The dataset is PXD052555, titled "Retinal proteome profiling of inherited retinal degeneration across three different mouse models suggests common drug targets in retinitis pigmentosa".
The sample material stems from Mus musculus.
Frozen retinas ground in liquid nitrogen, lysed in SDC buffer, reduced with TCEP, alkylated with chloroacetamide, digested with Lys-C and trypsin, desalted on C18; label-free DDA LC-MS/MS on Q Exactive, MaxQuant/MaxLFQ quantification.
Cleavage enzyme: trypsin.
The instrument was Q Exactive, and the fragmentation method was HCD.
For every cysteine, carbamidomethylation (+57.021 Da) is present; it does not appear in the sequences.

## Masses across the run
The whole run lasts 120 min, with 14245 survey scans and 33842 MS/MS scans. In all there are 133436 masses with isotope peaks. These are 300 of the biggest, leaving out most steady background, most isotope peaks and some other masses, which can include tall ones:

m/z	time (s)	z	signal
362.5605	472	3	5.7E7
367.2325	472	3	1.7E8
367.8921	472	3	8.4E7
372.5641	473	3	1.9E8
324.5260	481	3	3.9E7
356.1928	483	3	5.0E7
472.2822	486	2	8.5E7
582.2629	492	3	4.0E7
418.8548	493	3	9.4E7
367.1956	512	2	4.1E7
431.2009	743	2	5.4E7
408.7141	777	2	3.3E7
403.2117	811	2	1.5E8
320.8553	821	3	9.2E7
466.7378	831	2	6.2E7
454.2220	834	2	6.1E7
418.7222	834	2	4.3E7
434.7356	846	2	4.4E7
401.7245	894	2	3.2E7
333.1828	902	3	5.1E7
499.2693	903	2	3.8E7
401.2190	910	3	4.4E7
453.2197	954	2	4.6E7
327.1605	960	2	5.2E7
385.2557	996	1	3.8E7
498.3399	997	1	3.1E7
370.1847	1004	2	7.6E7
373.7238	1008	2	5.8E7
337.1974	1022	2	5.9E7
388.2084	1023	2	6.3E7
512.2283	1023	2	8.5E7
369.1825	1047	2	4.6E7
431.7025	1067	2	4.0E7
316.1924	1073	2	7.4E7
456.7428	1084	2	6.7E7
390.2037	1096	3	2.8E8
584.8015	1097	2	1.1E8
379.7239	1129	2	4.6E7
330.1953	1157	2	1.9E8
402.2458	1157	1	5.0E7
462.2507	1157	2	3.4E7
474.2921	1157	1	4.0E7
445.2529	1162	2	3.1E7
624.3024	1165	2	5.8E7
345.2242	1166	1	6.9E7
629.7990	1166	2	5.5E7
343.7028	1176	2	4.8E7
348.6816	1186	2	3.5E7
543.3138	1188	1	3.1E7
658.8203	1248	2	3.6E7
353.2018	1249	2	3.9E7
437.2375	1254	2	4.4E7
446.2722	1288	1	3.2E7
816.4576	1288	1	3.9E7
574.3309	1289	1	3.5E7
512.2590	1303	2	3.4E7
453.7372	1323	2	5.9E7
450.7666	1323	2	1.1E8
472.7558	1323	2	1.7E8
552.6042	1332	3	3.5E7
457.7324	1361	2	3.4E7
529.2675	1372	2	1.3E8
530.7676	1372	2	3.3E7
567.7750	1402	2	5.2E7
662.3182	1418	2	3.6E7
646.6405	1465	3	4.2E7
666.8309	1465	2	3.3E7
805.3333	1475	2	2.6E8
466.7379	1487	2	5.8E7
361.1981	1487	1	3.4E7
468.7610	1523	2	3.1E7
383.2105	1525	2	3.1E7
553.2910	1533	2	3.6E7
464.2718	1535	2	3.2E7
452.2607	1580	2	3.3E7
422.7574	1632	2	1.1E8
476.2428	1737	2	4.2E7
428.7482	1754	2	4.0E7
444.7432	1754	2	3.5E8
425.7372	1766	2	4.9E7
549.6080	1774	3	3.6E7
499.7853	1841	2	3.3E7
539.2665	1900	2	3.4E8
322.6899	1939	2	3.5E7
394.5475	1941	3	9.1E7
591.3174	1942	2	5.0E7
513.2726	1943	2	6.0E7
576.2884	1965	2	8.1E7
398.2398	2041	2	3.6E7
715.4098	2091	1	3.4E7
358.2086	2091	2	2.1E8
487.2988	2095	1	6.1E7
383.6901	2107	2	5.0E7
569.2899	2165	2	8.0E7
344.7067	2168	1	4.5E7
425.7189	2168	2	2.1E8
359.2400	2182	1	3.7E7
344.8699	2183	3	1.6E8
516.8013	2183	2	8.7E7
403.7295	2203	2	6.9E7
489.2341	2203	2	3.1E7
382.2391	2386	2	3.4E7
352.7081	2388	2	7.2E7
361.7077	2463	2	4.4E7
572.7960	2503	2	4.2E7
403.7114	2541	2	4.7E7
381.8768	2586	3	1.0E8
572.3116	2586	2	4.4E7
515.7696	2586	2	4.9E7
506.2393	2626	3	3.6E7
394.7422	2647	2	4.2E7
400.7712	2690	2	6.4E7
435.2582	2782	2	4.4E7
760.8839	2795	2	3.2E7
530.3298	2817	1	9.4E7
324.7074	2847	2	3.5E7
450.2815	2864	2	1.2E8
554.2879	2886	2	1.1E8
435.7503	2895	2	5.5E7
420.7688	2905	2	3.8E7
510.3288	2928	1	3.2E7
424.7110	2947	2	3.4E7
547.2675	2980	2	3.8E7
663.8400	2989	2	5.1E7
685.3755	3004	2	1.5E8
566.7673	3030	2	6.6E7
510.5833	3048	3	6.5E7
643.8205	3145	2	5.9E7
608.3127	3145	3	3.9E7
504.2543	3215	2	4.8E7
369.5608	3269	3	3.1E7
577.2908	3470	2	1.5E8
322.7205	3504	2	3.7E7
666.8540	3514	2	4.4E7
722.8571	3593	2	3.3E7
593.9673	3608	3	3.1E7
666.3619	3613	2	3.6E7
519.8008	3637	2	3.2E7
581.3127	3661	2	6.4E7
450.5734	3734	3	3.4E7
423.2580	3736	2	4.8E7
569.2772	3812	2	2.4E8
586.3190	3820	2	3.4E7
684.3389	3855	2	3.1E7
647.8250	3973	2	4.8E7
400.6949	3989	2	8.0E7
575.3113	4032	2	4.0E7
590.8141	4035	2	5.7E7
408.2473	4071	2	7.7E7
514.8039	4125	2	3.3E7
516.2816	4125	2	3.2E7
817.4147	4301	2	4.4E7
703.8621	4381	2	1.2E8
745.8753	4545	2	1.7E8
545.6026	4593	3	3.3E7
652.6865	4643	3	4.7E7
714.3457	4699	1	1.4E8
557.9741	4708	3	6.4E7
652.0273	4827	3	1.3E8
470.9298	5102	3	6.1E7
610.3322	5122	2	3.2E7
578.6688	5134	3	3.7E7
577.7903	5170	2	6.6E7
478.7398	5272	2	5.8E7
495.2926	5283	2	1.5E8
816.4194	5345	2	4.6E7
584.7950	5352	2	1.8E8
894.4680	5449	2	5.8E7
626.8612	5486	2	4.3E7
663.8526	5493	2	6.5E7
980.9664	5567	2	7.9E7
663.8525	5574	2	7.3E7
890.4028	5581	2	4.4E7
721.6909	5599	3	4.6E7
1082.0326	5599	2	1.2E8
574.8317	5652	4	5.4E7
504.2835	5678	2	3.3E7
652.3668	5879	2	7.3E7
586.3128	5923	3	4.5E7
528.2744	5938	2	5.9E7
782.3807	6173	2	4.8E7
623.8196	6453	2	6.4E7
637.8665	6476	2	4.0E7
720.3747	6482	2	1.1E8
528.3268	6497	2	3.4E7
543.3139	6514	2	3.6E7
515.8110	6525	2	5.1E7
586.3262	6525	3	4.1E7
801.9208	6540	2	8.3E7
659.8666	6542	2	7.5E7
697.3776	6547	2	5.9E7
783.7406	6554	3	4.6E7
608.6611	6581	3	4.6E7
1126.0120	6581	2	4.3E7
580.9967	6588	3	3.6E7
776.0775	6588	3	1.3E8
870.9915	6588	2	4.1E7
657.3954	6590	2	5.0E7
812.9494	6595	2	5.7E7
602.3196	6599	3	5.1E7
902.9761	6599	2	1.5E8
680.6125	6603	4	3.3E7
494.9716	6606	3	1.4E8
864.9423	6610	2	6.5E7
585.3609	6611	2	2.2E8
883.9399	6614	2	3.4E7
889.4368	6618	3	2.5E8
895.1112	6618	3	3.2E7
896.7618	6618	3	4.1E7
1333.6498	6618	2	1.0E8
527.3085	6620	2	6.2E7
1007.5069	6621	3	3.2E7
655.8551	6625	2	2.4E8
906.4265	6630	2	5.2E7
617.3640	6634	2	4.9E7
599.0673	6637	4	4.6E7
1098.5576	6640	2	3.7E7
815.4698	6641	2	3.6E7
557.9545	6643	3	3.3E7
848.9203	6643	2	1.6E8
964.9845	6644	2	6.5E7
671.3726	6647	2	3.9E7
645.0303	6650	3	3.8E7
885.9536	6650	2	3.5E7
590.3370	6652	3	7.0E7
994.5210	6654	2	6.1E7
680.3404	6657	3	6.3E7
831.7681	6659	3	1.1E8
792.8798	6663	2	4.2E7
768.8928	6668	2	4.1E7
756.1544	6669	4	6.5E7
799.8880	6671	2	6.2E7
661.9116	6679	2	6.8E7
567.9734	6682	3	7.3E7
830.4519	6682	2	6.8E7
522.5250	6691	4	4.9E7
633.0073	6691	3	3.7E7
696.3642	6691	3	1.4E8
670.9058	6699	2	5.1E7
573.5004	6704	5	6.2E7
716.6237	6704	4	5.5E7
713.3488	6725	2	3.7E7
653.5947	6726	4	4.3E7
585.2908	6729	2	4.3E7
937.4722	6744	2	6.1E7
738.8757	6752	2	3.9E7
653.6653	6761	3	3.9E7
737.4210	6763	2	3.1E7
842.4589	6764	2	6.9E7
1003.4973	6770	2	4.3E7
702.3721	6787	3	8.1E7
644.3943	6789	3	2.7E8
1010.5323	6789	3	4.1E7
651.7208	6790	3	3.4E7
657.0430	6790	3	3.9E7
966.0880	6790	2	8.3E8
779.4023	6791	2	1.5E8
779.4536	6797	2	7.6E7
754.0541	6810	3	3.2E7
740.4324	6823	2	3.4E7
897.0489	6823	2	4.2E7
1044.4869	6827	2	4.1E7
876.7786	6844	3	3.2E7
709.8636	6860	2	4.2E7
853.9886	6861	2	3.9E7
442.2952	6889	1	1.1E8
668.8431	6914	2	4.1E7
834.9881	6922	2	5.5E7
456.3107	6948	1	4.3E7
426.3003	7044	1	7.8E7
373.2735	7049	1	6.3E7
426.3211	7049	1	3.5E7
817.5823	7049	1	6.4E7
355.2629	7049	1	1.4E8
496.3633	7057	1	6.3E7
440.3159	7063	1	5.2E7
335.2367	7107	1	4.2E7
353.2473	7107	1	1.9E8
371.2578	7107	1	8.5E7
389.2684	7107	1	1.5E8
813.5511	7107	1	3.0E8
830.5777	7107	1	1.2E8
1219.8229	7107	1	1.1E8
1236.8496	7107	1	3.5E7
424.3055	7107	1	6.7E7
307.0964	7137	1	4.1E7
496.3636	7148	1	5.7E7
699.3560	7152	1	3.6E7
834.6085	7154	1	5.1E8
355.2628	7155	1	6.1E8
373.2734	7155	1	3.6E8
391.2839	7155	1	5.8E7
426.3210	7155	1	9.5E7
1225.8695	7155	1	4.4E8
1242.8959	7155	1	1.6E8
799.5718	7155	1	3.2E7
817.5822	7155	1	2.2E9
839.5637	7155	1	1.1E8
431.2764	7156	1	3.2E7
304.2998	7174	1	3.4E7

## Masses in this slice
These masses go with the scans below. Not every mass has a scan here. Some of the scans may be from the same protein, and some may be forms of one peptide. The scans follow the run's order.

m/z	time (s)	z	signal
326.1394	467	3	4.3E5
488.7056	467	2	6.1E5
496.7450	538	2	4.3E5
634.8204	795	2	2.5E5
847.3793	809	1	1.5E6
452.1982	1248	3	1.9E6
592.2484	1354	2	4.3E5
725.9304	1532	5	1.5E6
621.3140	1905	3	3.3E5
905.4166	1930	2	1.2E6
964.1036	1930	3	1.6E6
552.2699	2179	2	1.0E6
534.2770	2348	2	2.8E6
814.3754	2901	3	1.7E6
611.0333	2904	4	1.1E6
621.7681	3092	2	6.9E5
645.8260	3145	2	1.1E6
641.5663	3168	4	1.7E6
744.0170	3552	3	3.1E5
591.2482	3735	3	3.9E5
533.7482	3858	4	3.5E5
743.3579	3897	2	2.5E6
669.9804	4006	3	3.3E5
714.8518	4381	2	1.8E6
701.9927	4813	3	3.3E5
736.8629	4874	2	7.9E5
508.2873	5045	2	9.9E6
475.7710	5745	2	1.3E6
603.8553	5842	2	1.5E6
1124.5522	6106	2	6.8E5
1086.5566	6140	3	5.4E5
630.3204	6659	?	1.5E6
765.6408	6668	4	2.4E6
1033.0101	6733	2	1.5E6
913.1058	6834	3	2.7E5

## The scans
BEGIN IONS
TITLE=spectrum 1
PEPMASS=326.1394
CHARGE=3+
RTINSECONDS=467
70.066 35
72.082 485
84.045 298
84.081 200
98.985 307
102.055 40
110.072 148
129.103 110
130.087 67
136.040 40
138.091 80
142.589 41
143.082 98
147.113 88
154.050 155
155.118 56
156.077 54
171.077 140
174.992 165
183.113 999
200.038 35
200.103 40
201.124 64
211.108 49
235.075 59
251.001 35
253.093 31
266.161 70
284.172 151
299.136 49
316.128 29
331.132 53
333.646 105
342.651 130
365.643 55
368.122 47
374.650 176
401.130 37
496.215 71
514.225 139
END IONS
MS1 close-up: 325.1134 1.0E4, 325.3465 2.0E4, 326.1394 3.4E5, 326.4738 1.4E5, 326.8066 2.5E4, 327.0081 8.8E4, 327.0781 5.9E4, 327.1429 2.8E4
Peptide call: EVSM[Oxidation]DDHK 99%
Source protein: Sodium/potassium-transporting ATPase subunit alpha-1 (Atp1a1, Q8VDN2)
Fragment matches:
- 147.11: y1 +K
- 284.17: y2 +H
- 142.59: y2++
- 200.10: y3++ +D
- 514.23: y4 +D
- 331.13: y5++ +M[Oxidation]
- 374.65: y6++ +S
- 129.10: y1-H2O
- 130.09: y1-NH3
- 266.16: y2-H2O
- 496.22: y4-H2O
- 299.14: y5-CH4SO++
- 342.65: y6-CH4SO++
- 365.64: y6-H2O++
- 211.11: b2-H2O
- 102.06: a1
- 201.12: a2
- 368.12: int(DDH)
- 72.08: imm(V)
- 84.05: imm(E-H2O)
- 84.08: imm(K-NH3)
- 110.07: imm(H)

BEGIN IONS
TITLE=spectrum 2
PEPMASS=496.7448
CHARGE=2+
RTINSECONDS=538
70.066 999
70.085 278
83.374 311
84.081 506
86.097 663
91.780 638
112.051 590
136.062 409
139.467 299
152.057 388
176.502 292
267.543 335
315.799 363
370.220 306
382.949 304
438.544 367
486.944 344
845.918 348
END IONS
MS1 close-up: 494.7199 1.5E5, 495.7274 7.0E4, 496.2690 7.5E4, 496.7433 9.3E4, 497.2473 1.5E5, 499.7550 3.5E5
Peptide call: unknown

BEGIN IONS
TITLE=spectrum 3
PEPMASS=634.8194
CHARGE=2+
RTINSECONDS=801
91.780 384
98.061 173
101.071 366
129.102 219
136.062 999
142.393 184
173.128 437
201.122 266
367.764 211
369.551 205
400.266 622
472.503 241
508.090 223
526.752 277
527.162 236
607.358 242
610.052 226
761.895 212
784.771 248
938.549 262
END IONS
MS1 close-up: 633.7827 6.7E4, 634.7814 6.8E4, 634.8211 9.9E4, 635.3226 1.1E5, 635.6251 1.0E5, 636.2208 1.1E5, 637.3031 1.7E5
Peptide call: KQEM[Oxidation]EAFNKK 60%
Source protein: Spectrin beta chain (Sptbn2, Q68FG2), if the peptide is right
Fragment matches:
- 607.36: y5
- 129.10: y1-H2O
- 101.07: imm(Q)

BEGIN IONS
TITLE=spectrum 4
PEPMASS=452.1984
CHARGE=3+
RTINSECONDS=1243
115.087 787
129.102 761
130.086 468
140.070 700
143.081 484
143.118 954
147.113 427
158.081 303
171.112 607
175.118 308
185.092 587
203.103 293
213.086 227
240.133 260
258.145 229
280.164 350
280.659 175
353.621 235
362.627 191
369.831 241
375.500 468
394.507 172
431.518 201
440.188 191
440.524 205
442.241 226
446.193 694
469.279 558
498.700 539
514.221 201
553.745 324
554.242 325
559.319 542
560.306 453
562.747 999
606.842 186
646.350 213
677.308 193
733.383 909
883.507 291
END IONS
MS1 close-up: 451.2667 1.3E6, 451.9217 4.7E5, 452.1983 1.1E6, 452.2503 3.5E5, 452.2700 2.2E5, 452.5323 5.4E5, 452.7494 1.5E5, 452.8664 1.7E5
Peptide call: ETPAASEAPSSAAK plus a calcium ion in place of two protons (+37.947 Da), site not determined 40%
Source protein: Brain acid soluble protein 1 (Basp1, Q91XV3), if the peptide is right
Fragment matches:
- 147.11: y1 +K
- 560.31: y6
- 280.66: y6++
- 514.22: y11++
- 562.75: y12++ +P
- 375.50: y12+++
- 129.10: y1-H2O
- 130.09: y1-NH3
- 553.75: y12-H2O++
- 213.09: b2-H2O
- 203.10: a2
- 446.19: prec-H2O+++
- 240.13: int(PAA)
- 554.24: y12-H2O++ 13C

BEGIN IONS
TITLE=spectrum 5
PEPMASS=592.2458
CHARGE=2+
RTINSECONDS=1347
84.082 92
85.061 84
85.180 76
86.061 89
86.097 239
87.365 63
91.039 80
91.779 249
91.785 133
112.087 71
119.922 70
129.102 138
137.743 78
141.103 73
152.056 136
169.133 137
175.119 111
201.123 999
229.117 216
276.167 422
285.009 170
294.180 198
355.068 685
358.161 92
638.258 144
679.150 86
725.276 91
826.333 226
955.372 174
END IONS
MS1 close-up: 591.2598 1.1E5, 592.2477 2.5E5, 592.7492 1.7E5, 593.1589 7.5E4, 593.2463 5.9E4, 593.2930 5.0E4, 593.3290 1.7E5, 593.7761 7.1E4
Peptide call: DLETSCSDTR 99%
Source protein: Dynactin subunit 1 (Dctn1, O08788)
Fragment matches:
- 175.12: y1 +R
- 276.17: y2 +T
- 638.26: y5 +CSD
- 725.28: y6 +S
- 826.33: y7 +T
- 955.37: y8 +E
- 229.12: b2 +DL
- 358.16: b3 +E
- 201.12: a2
- 86.10: imm(L/I)
- 112.09: imm(R-NH3)

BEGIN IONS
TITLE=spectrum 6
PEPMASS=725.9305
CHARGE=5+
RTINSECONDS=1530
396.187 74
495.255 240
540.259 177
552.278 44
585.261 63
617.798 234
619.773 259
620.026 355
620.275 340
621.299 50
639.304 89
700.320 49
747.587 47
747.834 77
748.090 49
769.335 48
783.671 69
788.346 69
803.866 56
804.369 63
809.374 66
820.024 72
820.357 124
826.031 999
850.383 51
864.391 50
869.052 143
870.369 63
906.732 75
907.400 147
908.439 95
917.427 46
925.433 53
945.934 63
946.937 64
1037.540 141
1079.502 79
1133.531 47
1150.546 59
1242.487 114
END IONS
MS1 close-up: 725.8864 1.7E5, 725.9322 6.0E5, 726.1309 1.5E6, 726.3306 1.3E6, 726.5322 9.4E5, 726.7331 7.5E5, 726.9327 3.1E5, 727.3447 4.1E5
Peptide call: GPP[Oxidation]GAVGSP[Oxidation]GVNGAP[Oxidation]GEAGRDGNP[Oxidation]GSDGPP[Oxidation]GRDGQP[Oxidation]GHK 30% / GPP[Oxidation]GAVGSP[Oxidation]GVNGAP[Oxidation]GEAGRDGNP[Oxidation]GSDGP[Oxidation]P[Oxidation]GRDGQPGHK 5%
Same sequence; the site is what is uncertain.
Source protein: Collagen alpha-2(I) chain (Col1a2, Q01149), if the peptide is right
Fragment matches for the leading candidate:
- 617.80: y12++
- 803.87: y16++
- 769.34: y23+++
- 788.35: y24+++ +G
- 826.03: y25+++ +P[Oxidation]
- 906.73: y28+++ +NGA
- 396.19: b5
- 495.26: b6 +V
- 552.28: b7 +G
- 639.30: b8 +S
- 809.37: b10 +P[Oxidation]G
- 908.44: b11 +V
- 1079.50: b13 +NG
- 1150.55: b14 +A
- 621.30: b8-H2O
- 1133.53: b14-NH3
- 804.37: y16++ 13C

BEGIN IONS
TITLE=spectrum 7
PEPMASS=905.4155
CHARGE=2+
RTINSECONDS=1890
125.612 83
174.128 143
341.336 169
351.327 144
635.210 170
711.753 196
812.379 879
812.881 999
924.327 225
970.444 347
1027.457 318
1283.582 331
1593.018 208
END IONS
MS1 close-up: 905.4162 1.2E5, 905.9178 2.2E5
Peptide call: GEPGSVGAQGPP[Oxidation]GPSGEEGK 35%
Source protein: Collagen alpha-2(I) chain (Col1a2, Q01149), if the peptide is right
Fragment matches:
- 970.44: y10
- 1027.46: y11 +G
- 1283.58: y14 +GAQ
- 812.38: y18++
- 812.88: y18++ 13C

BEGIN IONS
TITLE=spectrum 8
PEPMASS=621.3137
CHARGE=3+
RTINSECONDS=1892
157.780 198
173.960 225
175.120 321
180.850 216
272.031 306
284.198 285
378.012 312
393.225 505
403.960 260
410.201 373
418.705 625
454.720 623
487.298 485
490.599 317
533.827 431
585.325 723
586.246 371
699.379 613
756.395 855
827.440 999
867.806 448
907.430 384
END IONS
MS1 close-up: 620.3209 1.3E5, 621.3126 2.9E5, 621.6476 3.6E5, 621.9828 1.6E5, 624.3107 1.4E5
Peptide call: LREHGNEAQAGPDAALGR 90%
Source protein: a variant or close relative of 3'(2'),5'-bisphosphate nucleotidase 1 (Bpnt1, Q9Z0S1)
Fragment matches:
- 175.12: y1 +R
- 487.30: y5
- 699.38: y7 +PD
- 756.40: y8 +G
- 827.44: y9 +A
- 418.71: b7++
- 907.43: b8 +A

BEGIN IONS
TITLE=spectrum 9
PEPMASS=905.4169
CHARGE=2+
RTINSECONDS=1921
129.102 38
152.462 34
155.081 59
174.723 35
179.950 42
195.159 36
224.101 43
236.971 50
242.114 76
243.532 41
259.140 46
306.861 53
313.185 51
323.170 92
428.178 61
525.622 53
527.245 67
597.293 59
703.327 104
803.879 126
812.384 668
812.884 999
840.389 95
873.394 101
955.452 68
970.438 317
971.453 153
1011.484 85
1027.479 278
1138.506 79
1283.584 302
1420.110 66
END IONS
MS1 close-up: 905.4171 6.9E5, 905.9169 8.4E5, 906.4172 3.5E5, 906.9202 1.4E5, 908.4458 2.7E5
Peptide call: GEPGSVGAQGPP[Oxidation]GPSGEEGK 40%
Source protein: Collagen alpha-2(I) chain (Col1a2, Q01149), if the peptide is right
Fragment matches:
- 703.33: y7
- 873.39: y9 +P[Oxidation]G
- 1027.48: y11 +GP
- 1283.58: y14 +GAQ
- 812.38: y18++
- 428.18: b5
- 527.25: b6 +V
- 840.39: b10
- 129.10: y1-H2O
- 1138.51: y12-NH3
- 155.08: int(PG)
- 224.10: int(PGS-H2O)
- 242.11: int(PGS)
- 812.88: y18++ 13C

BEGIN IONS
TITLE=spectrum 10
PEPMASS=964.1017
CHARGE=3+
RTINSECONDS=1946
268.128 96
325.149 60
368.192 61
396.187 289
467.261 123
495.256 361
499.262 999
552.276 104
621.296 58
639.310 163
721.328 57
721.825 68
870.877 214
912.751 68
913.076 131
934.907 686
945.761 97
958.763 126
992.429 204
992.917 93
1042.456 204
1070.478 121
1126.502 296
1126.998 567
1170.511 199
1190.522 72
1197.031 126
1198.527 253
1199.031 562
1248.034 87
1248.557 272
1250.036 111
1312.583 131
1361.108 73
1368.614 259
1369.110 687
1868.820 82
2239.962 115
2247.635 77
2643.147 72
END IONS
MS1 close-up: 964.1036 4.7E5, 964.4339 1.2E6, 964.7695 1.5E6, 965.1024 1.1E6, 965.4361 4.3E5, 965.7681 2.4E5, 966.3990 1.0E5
Peptide call: GPP[Oxidation]GAVGSP[Oxidation]GVNGAP[Oxidation]GEAGRDGNP[Oxidation]GSDGPP[Oxidation]GR 35%
Source protein: Collagen alpha-2(I) chain (Col1a2, Q01149), if the peptide is right
Fragment matches:
- 499.26: y5
- 1042.46: y11
- 721.33: y15++
- 870.88: y18++ +P[Oxidation]GE
- 1868.82: y20 +GA
- 934.91: y20++
- 1126.50: y24++
- 1198.53: y26++ +GS
- 1368.61: y30++
- 268.13: b3 +GPP[Oxidation]
- 325.15: b4 +G
- 396.19: b5 +A
- 495.26: b6 +V
- 552.28: b7 +G
- 639.31: b8 +S
- 621.30: b8-H2O
- 368.19: a5
- 467.26: a6
- 721.83: y15++ 13C
- 1127.00: y24++ 13C
- 1199.03: y26++ 13C
- 1369.11: y30++ 13C

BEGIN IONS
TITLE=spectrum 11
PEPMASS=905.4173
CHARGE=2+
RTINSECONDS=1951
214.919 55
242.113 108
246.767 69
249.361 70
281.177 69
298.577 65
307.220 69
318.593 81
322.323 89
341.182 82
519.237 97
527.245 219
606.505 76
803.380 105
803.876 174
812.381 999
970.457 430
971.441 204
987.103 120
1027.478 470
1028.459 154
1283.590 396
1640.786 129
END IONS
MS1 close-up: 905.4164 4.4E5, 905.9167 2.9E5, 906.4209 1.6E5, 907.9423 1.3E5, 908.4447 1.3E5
Peptide call: GEPGSVGAQGPP[Oxidation]GPSGEEGK 35%
Source protein: Collagen alpha-2(I) chain (Col1a2, Q01149), if the peptide is right
Fragment matches:
- 519.24: y5
- 970.46: y10
- 1027.48: y11 +G
- 1283.59: y14 +GAQ
- 812.38: y18++
- 527.25: b6
- 803.38: y18-H2O++
- 803.88: y18-NH3++
- 242.11: int(PGS)
- 341.18: int(PGSV)

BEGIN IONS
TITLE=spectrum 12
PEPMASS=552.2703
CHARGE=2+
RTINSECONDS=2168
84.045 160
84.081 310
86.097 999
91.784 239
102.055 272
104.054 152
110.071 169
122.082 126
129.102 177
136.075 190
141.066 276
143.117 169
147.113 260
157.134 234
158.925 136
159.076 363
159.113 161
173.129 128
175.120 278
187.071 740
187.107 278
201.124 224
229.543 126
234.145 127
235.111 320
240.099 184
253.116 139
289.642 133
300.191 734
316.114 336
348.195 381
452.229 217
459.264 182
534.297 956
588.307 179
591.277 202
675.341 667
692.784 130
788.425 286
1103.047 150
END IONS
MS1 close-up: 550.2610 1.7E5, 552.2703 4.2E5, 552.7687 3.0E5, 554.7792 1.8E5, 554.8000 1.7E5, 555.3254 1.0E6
Peptide call: GEELSEANVR 99%
Source protein: Dynactin subunit 1 (Dctn1, O08788)
Fragment matches:
- 175.12: y1 +R
- 459.26: y4 +ANV
- 588.31: y5 +E
- 675.34: y6 +S
- 788.43: y7 +L
- 187.07: b2 +GE
- 316.11: b3 +E
- 159.08: a2
- 84.05: imm(E-H2O)
- 86.10: imm(L/I)
- 102.06: imm(E)

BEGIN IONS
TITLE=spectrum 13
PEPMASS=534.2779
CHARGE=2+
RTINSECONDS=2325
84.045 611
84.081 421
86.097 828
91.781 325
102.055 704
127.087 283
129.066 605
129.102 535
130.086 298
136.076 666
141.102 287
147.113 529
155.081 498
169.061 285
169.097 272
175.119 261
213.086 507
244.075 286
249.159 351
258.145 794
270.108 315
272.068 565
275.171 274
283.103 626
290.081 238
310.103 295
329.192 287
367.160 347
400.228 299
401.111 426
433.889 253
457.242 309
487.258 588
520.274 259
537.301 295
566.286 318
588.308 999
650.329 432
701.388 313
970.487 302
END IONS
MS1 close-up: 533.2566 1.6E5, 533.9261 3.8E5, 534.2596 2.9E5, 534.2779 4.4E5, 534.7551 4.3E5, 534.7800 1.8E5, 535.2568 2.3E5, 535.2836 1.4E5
Peptide call: PGPDLTSAPGR 99%
Source protein: Rabphilin-3A (Rph3a, P47708)
Fragment matches:
- 175.12: y1 +R
- 329.19: y3 +PG
- 400.23: y4 +A
- 487.26: y5 +S
- 588.31: y6 +T
- 701.39: y7 +L
- 457.24: y9++ +PD
- 970.49: y10 +G
- 155.08: b2 +PG
- 367.16: b4 +PD
- 127.09: a2
- 270.11: int(GPD)
- 86.10: imm(L/I)

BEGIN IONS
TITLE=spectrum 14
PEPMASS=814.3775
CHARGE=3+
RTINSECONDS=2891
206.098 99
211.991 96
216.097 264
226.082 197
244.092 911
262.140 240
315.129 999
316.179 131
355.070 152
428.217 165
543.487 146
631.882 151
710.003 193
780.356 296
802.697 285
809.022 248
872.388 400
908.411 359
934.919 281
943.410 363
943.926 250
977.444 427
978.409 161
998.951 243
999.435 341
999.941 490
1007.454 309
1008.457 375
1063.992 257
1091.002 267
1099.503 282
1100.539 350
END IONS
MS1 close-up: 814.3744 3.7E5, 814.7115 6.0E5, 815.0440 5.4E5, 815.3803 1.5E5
Peptide call: NEAIQAAHDSVAQEGQCRVDDK 90%
Source protein: Ubiquitin carboxyl-terminal hydrolase isozyme L1 (Uchl1, Q9R0P9)
Fragment matches:
- 262.14: y2 +DK
- 977.44: y8
- 872.39: y15++
- 1007.45: y18++ +QAA
- 1063.99: y19++ +I
- 1099.50: y20++ +A
- 244.09: b2 +NE
- 315.13: b3 +A
- 428.22: b4 +I
- 934.92: y17-NH3++
- 998.95: y18-NH3++
- 1091.00: y20-NH3++
- 226.08: b2-H2O
- 216.10: a2

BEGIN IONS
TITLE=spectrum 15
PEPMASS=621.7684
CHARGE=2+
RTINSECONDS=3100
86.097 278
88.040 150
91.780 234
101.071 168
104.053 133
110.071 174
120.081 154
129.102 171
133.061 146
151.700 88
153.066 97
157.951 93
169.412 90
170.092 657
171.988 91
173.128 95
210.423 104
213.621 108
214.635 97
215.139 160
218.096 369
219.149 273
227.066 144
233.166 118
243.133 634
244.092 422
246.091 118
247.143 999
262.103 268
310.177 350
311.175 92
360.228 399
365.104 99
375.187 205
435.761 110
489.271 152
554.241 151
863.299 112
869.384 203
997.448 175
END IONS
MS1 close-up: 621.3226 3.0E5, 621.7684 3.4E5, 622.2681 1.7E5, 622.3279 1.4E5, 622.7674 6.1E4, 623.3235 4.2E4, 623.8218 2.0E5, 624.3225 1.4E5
Peptide call: NMQDTVEDYK 90%
Source protein: Keratin, type II cytoskeletal 6A (Krt6a, P50446) (or a close relative), a common contaminant
Fragment matches:
- 310.18: y2 +YK
- 554.24: y4 +ED
- 869.38: y7 +DTV
- 997.45: y8 +Q
- 246.09: b2 +NM
- 129.10: y1-H2O
- 218.10: a2
- 88.04: imm(D)
- 101.07: imm(Q)
- 104.05: imm(M)

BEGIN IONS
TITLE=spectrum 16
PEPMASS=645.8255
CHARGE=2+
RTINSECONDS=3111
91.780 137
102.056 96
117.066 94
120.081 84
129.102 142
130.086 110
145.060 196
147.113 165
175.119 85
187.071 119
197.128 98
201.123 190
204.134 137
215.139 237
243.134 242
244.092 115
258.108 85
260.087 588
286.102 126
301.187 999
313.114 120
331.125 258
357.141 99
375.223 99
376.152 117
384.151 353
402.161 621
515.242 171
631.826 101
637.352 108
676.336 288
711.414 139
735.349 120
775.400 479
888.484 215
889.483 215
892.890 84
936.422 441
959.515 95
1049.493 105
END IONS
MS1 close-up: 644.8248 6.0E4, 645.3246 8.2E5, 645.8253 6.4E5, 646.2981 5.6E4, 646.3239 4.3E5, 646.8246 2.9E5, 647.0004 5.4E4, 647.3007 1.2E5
Peptide call: unidentified

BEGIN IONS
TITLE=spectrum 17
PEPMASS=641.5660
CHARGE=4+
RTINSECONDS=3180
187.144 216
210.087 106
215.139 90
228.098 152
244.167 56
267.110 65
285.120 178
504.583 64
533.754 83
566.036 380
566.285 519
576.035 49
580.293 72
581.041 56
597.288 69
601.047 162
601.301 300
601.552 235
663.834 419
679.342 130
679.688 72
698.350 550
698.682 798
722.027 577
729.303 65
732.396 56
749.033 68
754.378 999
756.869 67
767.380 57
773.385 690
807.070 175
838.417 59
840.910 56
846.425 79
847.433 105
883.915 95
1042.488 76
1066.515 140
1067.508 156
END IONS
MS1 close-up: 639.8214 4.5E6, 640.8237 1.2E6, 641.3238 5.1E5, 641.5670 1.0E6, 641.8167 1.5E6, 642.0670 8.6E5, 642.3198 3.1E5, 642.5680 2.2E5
Peptide call: GSTGPAGIRGPNGDAGRP[Oxidation]GEP[Oxidation]GLMGPR 15% / GSTGPAGIRGPNGDAGRPGEP[Oxidation]GLM[Oxidation]GPR 15%
Same sequence; the site is what is uncertain.
Source protein: Collagen alpha-2(I) chain (Col1a2, Q01149), if the peptide is right
Fragment matches for the leading candidate:
- 663.83: y13++
- 883.92: y18++
- 679.34: y20+++ +IR
- 698.35: y21+++ +G
- 722.03: y22+++ +A
- 754.38: y23+++ +P
- 773.39: y24+++ +G
- 580.29: y24++++
- 807.07: y25+++ +T
- 228.10: b3-H2O
- 285.12: b4-H2O
- 698.68: y21+++ 13C

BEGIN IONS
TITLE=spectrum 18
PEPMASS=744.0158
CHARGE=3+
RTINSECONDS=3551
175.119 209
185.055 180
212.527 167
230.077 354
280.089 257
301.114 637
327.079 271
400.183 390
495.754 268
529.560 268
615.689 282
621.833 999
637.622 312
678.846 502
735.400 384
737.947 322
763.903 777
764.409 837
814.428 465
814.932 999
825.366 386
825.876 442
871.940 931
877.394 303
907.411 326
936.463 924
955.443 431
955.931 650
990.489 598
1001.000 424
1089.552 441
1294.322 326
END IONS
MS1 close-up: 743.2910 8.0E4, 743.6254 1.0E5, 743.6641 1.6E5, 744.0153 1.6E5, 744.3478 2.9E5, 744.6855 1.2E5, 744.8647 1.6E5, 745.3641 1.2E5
Peptide call: DNEEDTGLNPGRDSVTNQIR 90%
Source protein: Receptor-type tyrosine-protein phosphatase zeta (Ptprz1, B9EKR1)
Fragment matches:
- 175.12: y1 +R
- 621.83: y11++
- 678.85: y12++ +N
- 735.40: y13++ +L
- 763.90: y14++ +G
- 814.43: y15++ +T
- 871.94: y16++ +D
- 936.46: y17++ +E
- 1001.00: y18++ +E
- 230.08: b2 +DN
- 764.41: y14++ 13C

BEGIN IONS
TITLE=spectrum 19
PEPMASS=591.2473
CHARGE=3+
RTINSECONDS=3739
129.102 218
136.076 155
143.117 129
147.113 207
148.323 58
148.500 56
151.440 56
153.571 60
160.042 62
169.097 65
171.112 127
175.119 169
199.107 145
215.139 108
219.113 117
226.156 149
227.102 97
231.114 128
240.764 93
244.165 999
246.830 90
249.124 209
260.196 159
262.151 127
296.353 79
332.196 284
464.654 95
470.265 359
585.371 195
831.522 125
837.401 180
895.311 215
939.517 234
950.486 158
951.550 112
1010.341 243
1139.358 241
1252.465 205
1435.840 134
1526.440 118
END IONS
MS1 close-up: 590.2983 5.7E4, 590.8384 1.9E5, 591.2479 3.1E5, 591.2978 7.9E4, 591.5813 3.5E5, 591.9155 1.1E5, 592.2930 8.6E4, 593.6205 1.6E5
Peptide call: no peptide assigned

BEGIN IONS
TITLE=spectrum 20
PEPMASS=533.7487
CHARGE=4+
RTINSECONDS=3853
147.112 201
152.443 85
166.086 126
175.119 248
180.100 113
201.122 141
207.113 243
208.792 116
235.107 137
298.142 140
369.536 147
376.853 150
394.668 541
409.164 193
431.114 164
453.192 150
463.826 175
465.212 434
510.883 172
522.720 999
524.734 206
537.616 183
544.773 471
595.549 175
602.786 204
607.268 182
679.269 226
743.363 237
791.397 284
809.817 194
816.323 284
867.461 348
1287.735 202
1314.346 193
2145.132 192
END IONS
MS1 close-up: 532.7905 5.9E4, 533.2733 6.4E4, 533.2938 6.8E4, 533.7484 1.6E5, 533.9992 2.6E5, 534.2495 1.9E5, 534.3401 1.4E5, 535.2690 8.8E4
Peptide call: DERYDHLDPAEMERVEK 90%
Source protein: Heat shock 70 kDa protein 4L (Hspa4l, P48722)
Fragment matches:
- 147.11: y1 +K
- 791.40: y6
- 544.77: y9++ +PAE
- 679.27: b5
- 816.32: b6 +H
- 465.21: b7++ +L
- 522.72: b8++ +D

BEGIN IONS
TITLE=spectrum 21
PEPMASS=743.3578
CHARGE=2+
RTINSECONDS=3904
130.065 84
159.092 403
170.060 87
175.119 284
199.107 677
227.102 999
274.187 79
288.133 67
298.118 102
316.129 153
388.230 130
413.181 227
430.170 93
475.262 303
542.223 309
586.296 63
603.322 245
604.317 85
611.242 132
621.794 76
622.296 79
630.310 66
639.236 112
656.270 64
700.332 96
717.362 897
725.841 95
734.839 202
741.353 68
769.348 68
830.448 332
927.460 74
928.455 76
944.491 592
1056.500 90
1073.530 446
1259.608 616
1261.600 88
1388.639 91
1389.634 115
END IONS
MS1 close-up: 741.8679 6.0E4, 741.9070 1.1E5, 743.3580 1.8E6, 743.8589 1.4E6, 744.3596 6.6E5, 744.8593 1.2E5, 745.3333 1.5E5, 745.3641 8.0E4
Peptide call: PEWENLNQSNVR 99%
Source protein: Solute carrier family 12 member 5 (Slc12a5, Q91V14)
Fragment matches:
- 175.12: y1 +R
- 274.19: y2 +V
- 388.23: y3 +N
- 475.26: y4 +S
- 603.32: y5 +Q
- 717.36: y6 +N
- 830.45: y7 +L
- 944.49: y8 +N
- 1073.53: y9 +E
- 1259.61: y10 +W
- 630.31: y10++
- 1388.64: y11 +E
- 227.10: b2 +PE
- 413.18: b3 +W
- 542.22: b4 +E
- 656.27: b5 +N
- 769.35: b6 +L
- 586.30: y5-NH3
- 700.33: y6-NH3
- 927.46: y8-NH3
- 1056.50: y9-NH3
- 621.79: y10-NH3++
- 639.24: b5-NH3
- 199.11: a2
- 741.35: a6
- 734.84: prec-NH3++
- 288.13: int(EW-CO)
- 298.12: int(EW-H2O)
- 316.13: int(EW)
- 430.17: int(WEN)
- 159.09: imm(W)
- 622.30: y10-NH3++ 13C
- 1389.63: y11 13C

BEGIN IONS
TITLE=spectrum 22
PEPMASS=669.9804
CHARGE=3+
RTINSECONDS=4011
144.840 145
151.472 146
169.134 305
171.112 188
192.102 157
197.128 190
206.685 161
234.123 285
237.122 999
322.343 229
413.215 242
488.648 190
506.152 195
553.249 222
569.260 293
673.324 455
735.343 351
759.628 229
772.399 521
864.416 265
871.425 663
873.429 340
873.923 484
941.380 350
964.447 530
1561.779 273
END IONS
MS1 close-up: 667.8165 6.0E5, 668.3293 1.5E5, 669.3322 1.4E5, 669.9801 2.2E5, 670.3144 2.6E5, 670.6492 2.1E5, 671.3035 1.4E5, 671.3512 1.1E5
Peptide call: NRVDTSPTPVSWDVM[Oxidation]CK 90%
Source protein: NADH dehydrogenase [ubiquinone] 1 beta subcomplex subunit 8, mitochondrial (Ndufb8, Q9D6J5)
Fragment matches:
- 553.25: y4
- 941.38: y7 +SWD
- 569.26: y9++ +PV
- 673.32: b6
- 871.43: b8 +PT
- 234.12: b4-H2O++

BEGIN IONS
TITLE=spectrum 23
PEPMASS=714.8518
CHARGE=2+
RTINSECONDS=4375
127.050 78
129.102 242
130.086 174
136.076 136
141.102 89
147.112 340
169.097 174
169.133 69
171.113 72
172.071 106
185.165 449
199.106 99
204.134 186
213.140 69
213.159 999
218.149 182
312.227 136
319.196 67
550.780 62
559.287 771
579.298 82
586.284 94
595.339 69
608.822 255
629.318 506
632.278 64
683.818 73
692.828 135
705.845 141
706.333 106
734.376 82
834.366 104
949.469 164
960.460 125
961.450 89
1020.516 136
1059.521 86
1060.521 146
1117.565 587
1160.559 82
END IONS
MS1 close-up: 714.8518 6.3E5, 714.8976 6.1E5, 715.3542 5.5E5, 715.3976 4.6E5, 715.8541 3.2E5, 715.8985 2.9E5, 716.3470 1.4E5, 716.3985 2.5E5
Peptide call: GNPTVEVDLYTAK with a sodium ion in place of a proton (+21.982 Da) (unlocalised) 90%
Source protein: Alpha-enolase (Eno1, P17182) (or a close relative)
Fragment matches:
- 147.11: y1 +K
- 218.15: y2 +A
- 319.20: y3 +T
- 595.34: y5 +LY
- 960.46: y8 +E[Cation:Na]VD
- 1059.52: y9 +V
- 1160.56: y10 +T
- 629.32: y11++ +P
- 172.07: b2 +GN
- 834.37: b8
- 129.10: y1-H2O
- 130.09: y1-NH3
- 705.85: prec-H2O++
- 706.33: prec-NH3++
- 136.08: imm(Y)

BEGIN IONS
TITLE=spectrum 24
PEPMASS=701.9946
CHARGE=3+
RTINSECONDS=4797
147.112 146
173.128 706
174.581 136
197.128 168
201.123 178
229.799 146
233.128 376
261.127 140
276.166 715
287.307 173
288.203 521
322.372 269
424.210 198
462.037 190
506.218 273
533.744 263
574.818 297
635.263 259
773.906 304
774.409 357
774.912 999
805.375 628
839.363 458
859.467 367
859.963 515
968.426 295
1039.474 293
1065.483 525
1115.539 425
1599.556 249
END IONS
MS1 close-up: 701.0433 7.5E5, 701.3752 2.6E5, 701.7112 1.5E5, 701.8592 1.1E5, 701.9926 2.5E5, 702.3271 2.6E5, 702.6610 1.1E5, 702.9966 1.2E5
Peptide call: SLPEHFQAEPYGLEDDTR 90%
Source protein: Splicing regulator ARVCF (Arvcf, P98203)
Fragment matches:
- 276.17: y2 +TR
- 506.22: y4 +DD
- 635.26: y5 +E
- 805.38: y7 +GL
- 968.43: y8 +Y
- 1065.48: y9 +P
- 839.36: y14++
- 201.12: b2 +SL
- 1039.47: b9
- 173.13: a2

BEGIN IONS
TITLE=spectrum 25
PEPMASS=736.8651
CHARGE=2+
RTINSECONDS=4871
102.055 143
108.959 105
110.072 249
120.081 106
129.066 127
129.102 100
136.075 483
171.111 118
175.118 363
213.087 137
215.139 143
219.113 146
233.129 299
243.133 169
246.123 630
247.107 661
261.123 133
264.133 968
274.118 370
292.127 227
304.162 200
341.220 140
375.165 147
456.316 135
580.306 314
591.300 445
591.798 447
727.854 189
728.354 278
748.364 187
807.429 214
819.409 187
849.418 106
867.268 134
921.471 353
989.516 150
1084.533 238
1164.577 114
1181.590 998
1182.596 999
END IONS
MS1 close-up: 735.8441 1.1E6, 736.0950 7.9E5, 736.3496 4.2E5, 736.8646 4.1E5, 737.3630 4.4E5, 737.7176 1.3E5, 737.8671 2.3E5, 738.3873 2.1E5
Peptide call: QYPYNNLYLER 99%
Source protein: NADH dehydrogenase [ubiquinone] 1 beta subcomplex subunit 8, mitochondrial (Ndufb8, Q9D6J5)
Fragment matches:
- 175.12: y1 +R
- 304.16: y2 +E
- 580.31: y4 +YL
- 807.43: y6 +NL
- 921.47: y7 +N
- 1084.53: y8 +Y
- 1181.59: y9 +P
- 591.30: y9++
- 292.13: b2 +QY
- 1164.58: y9-NH3
- 274.12: b2-H2O
- 264.13: a2
- 727.85: prec-H2O++
- 728.35: prec-NH3++
- 215.14: int(LE-CO)
- 233.13: int(YP-CO)
- 243.13: int(LE)
- 261.12: int(YP)
- 375.17: int(PYN)
- 102.06: imm(E)
- 136.08: imm(Y)
- 591.80: y9++ 13C
- 1182.60: y9 13C

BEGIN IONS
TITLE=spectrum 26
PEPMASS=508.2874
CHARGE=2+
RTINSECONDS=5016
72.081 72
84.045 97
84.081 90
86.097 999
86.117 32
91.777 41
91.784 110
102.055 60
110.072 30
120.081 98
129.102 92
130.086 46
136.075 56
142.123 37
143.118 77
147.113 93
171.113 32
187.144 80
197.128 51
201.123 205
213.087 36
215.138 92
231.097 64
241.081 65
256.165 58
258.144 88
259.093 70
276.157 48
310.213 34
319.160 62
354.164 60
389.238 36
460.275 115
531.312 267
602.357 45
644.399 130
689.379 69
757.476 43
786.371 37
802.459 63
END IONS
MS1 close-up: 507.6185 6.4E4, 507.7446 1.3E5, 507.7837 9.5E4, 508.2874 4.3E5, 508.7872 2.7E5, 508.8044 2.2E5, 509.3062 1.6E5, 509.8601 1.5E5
Peptide call: EEILAALEK 99%
Source protein: Prosaposin (Psap, Q61207)
Fragment matches:
- 147.11: y1 +K
- 276.16: y2 +E
- 389.24: y3 +L
- 460.28: y4 +A
- 531.31: y5 +A
- 644.40: y6 +L
- 757.48: y7 +I
- 259.09: b2 +EE
- 129.10: y1-H2O
- 130.09: y1-NH3
- 258.14: y2-H2O
- 241.08: b2-H2O
- 354.16: b3-H2O
- 102.06: a1
- 231.10: a2
- 256.17: int(LAA)
- 84.05: imm(E-H2O)
- 84.08: imm(K-NH3)
- 86.10: imm(L/I)

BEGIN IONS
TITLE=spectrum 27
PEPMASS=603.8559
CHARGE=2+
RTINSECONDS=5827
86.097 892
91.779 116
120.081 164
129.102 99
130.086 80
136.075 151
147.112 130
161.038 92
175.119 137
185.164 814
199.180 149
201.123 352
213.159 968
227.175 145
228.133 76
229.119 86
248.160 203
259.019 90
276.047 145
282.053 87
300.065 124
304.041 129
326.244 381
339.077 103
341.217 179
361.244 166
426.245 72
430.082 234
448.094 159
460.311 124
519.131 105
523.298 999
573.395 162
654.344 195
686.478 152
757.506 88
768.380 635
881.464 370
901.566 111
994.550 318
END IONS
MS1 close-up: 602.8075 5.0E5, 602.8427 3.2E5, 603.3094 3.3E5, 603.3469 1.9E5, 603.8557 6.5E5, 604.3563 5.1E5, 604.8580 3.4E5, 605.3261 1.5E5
Peptide call: LVLLNMPGPPR 99%
Source protein: Solute carrier family 12 member 5 (Slc12a5, Q91V14) (or a close relative)
Fragment matches:
- 175.12: y1 +R
- 426.25: y4 +GPP
- 523.30: y5 +P
- 654.34: y6 +M
- 768.38: y7 +N
- 881.46: y8 +L
- 994.55: y9 +L
- 213.16: b2 +LV
- 326.24: b3 +L
- 185.16: a2
- 199.18: int(LL-CO)
- 227.18: int(LL)
- 228.13: int(LN)
- 341.22: int(LLN)
- 86.10: imm(L/I)

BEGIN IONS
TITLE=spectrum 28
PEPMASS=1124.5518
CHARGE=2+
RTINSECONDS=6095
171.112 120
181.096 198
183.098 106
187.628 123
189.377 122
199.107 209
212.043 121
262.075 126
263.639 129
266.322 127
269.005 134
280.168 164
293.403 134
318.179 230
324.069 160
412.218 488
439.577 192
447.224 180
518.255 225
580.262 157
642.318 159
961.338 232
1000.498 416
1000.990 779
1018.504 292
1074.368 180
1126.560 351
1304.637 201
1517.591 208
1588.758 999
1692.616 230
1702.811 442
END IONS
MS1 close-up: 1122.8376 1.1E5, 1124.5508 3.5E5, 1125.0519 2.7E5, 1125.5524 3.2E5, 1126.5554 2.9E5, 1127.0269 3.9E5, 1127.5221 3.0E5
Peptide call: TFPTVNPSTGEVICQVAEGNK 90%
Source protein: Aldehyde dehydrogenase, mitochondrial (Aldh2, P47738)
Fragment matches:
- 318.18: y3 +GNK
- 518.26: y5 +AE
- 1018.50: y9
- 1588.76: y15
- 1702.81: y16 +N
- 1000.50: y19++ +PTV
- 447.22: b4
- 642.32: b6-H2O
- 412.22: int(PTVN)

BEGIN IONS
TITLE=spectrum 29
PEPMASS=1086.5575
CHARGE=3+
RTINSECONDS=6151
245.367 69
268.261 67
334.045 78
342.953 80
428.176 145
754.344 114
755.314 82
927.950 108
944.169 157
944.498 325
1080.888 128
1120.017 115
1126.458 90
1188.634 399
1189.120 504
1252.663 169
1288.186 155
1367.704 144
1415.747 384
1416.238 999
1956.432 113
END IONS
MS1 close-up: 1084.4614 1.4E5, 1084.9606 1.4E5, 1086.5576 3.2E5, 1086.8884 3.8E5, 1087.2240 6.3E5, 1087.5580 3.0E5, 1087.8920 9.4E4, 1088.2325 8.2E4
Peptide call: GPSGEPGTAGAP[Oxidation]GTAGPQGLLGAP[Oxidation]GILGLP[Oxidation]GSRGER 35%
Source protein: Collagen alpha-2(I) chain (Col1a2, Q01149), if the peptide is right
Fragment matches:
- 944.50: y9
- 1188.63: y25++
- 1252.66: y27++ +GA
- 1288.19: y28++ +A
- 1415.75: y31++ +PGT
- 428.18: b5
- 754.34: b9
- 1080.89: prec-NH3+++
- 1416.24: y31++ 13C

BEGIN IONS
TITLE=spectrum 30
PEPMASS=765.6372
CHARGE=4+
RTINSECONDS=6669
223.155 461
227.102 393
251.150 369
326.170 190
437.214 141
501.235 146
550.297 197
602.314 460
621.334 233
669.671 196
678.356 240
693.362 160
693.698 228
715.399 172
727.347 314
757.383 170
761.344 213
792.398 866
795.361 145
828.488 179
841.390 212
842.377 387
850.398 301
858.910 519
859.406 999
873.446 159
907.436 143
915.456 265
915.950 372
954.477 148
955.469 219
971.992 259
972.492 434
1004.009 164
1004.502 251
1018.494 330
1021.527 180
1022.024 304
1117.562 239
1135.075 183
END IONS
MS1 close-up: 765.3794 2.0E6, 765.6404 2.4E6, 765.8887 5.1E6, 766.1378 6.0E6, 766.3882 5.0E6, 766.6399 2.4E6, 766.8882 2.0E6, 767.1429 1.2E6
Peptide call: not identified

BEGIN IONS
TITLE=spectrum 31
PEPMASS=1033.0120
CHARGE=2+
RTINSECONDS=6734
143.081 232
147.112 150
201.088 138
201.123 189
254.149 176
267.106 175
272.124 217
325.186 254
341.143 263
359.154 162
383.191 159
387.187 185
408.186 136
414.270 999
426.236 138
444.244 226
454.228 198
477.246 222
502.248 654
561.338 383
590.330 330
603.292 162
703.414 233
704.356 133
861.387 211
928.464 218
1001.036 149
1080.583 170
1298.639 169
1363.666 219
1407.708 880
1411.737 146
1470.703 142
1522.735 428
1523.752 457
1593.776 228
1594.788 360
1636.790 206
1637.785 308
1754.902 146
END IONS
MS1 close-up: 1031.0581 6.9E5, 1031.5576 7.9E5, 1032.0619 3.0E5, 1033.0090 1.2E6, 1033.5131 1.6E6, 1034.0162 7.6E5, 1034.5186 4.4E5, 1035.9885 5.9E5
Peptide call: AAESLADPTEYENLFPGLK 99%
Source protein: Coatomer subunit beta' (Copb2, O55029)
Fragment matches:
- 147.11: y1 +K
- 414.27: y4 +PGL
- 561.34: y5 +F
- 1080.58: y9
- 1407.71: y12 +PTE
- 704.36: y12++
- 1522.74: y13 +D
- 1593.78: y14 +A
- 143.08: b2 +AA
- 272.12: b3 +E
- 359.15: b4 +S
- 341.14: b4-H2O
- 454.23: b5-H2O
- 201.09: int(AE)
- 201.12: int(SL)
- 387.19: int(SLAD)
- 1594.79: y14 13C

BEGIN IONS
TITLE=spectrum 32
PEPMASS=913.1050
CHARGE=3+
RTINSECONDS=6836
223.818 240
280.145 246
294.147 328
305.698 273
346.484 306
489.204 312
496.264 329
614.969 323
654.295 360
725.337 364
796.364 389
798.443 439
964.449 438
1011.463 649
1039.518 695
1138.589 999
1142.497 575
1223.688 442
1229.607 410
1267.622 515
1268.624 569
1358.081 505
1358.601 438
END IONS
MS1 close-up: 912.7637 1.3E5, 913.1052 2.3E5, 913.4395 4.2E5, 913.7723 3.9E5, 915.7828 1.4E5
Peptide call: FEALAAHDALVELSGAMNTAACSLM[Oxidation]K 90%
Source protein: Fumarate hydratase, mitochondrial (Fh, P97807)
Fragment matches:
- 294.15: y2 +M[Oxidation]K
- 654.30: y5 +CSL
- 725.34: y6 +A
- 796.36: y7 +A
- 1011.46: y9 +NT
- 1142.50: y10 +M
- 1039.52: b10
- 1138.59: b11 +V
- 1267.62: b12 +E
- 1268.62: b12 13C

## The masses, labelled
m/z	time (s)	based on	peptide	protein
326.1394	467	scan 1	EVSM[Oxidation]DDHK	Atp1a1
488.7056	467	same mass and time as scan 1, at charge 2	EVSM[Oxidation]DDHK	Atp1a1
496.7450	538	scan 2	unknown	-
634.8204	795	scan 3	KQEM[Oxidation]EAFNKK (uncertain)	Sptbn2, if the peptide is right
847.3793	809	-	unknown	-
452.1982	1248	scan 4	ETPAASEAPSSAAK with a calcium ion in place of two protons (+37.947 Da); the site is not settled (only a guess)	Basp1, if the peptide is right
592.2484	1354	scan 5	DLETSCSDTR	Dctn1
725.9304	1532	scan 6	GPP[Oxidation]GAVGSP[Oxidation]GVNGAP[Oxidation]GEAGRDGNP[Oxidation]GSDGPP[Oxidation]GRDGQP[Oxidation]GHK (only a guess)	Col1a2, if the peptide is right
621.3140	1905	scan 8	LREHGNEAQAGPDAALGR	a variant or close relative of Bpnt1
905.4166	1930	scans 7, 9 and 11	GEPGSVGAQGPP[Oxidation]GPSGEEGK (only a guess)	Col1a2, if the peptide is right
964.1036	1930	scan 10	GPP[Oxidation]GAVGSP[Oxidation]GVNGAP[Oxidation]GEAGRDGNP[Oxidation]GSDGPP[Oxidation]GR (only a guess)	Col1a2, if the peptide is right
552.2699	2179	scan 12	GEELSEANVR	Dctn1
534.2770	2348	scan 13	PGPDLTSAPGR	Rph3a
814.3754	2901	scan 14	NEAIQAAHDSVAQEGQCRVDDK	Uchl1
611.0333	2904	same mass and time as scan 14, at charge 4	NEAIQAAHDSVAQEGQCRVDDK	Uchl1
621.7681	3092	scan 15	NMQDTVEDYK	Krt6a (or a close relative), a contaminant
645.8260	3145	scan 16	unknown	-
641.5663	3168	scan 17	GSTGPAGIRGPNGDAGRP[Oxidation]GEP[Oxidation]GLMGPR (only a guess)	Col1a2, if the peptide is right
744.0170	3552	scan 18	DNEEDTGLNPGRDSVTNQIR	Ptprz1
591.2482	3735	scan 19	unknown	-
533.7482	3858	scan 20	DERYDHLDPAEMERVEK	Hspa4l
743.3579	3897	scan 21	PEWENLNQSNVR	Slc12a5
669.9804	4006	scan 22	NRVDTSPTPVSWDVM[Oxidation]CK	Ndufb8
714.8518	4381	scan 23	GNPTVEVDLYTAK with a sodium ion in place of a proton (+21.982 Da) (unlocalised)	Eno1 (or a close relative)
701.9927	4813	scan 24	SLPEHFQAEPYGLEDDTR	Arvcf
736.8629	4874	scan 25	QYPYNNLYLER	Ndufb8
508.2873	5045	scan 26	EEILAALEK	Psap
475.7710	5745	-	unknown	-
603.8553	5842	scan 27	LVLLNMPGPPR	Slc12a5 (or a close relative)
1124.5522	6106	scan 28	TFPTVNPSTGEVICQVAEGNK	Aldh2
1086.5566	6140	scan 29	GPSGEPGTAGAP[Oxidation]GTAGPQGLLGAP[Oxidation]GILGLP[Oxidation]GSRGER (only a guess)	Col1a2, if the peptide is right
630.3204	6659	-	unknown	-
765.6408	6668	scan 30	unknown	-
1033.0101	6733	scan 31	AAESLADPTEYENLFPGLK	Copb2
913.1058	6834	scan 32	FEALAAHDALVELSGAMNTAACSLM[Oxidation]K	Fh

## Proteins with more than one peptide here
- Scans 5 and 12: 2 peptides of Dynactin subunit 1 (Dctn1, O08788). These scans cover residues 786-795 and 963-972 of its 1281 residues.
- Scans 21 and 27: 2 peptides of Solute carrier family 12 member 5 (Slc12a5, Q91V14). These scans cover residues 1059-1070 and 1091-1101 of its 1138 residues. 1 of the peptides could also come from a close relative.
- Scans 22 and 25: 2 peptides of NADH dehydrogenase [ubiquinone] 1 beta subcomplex subunit 8, mitochondrial (Ndufb8, Q9D6J5). These scans cover residues 115-131 and 160-170 of its 186 residues.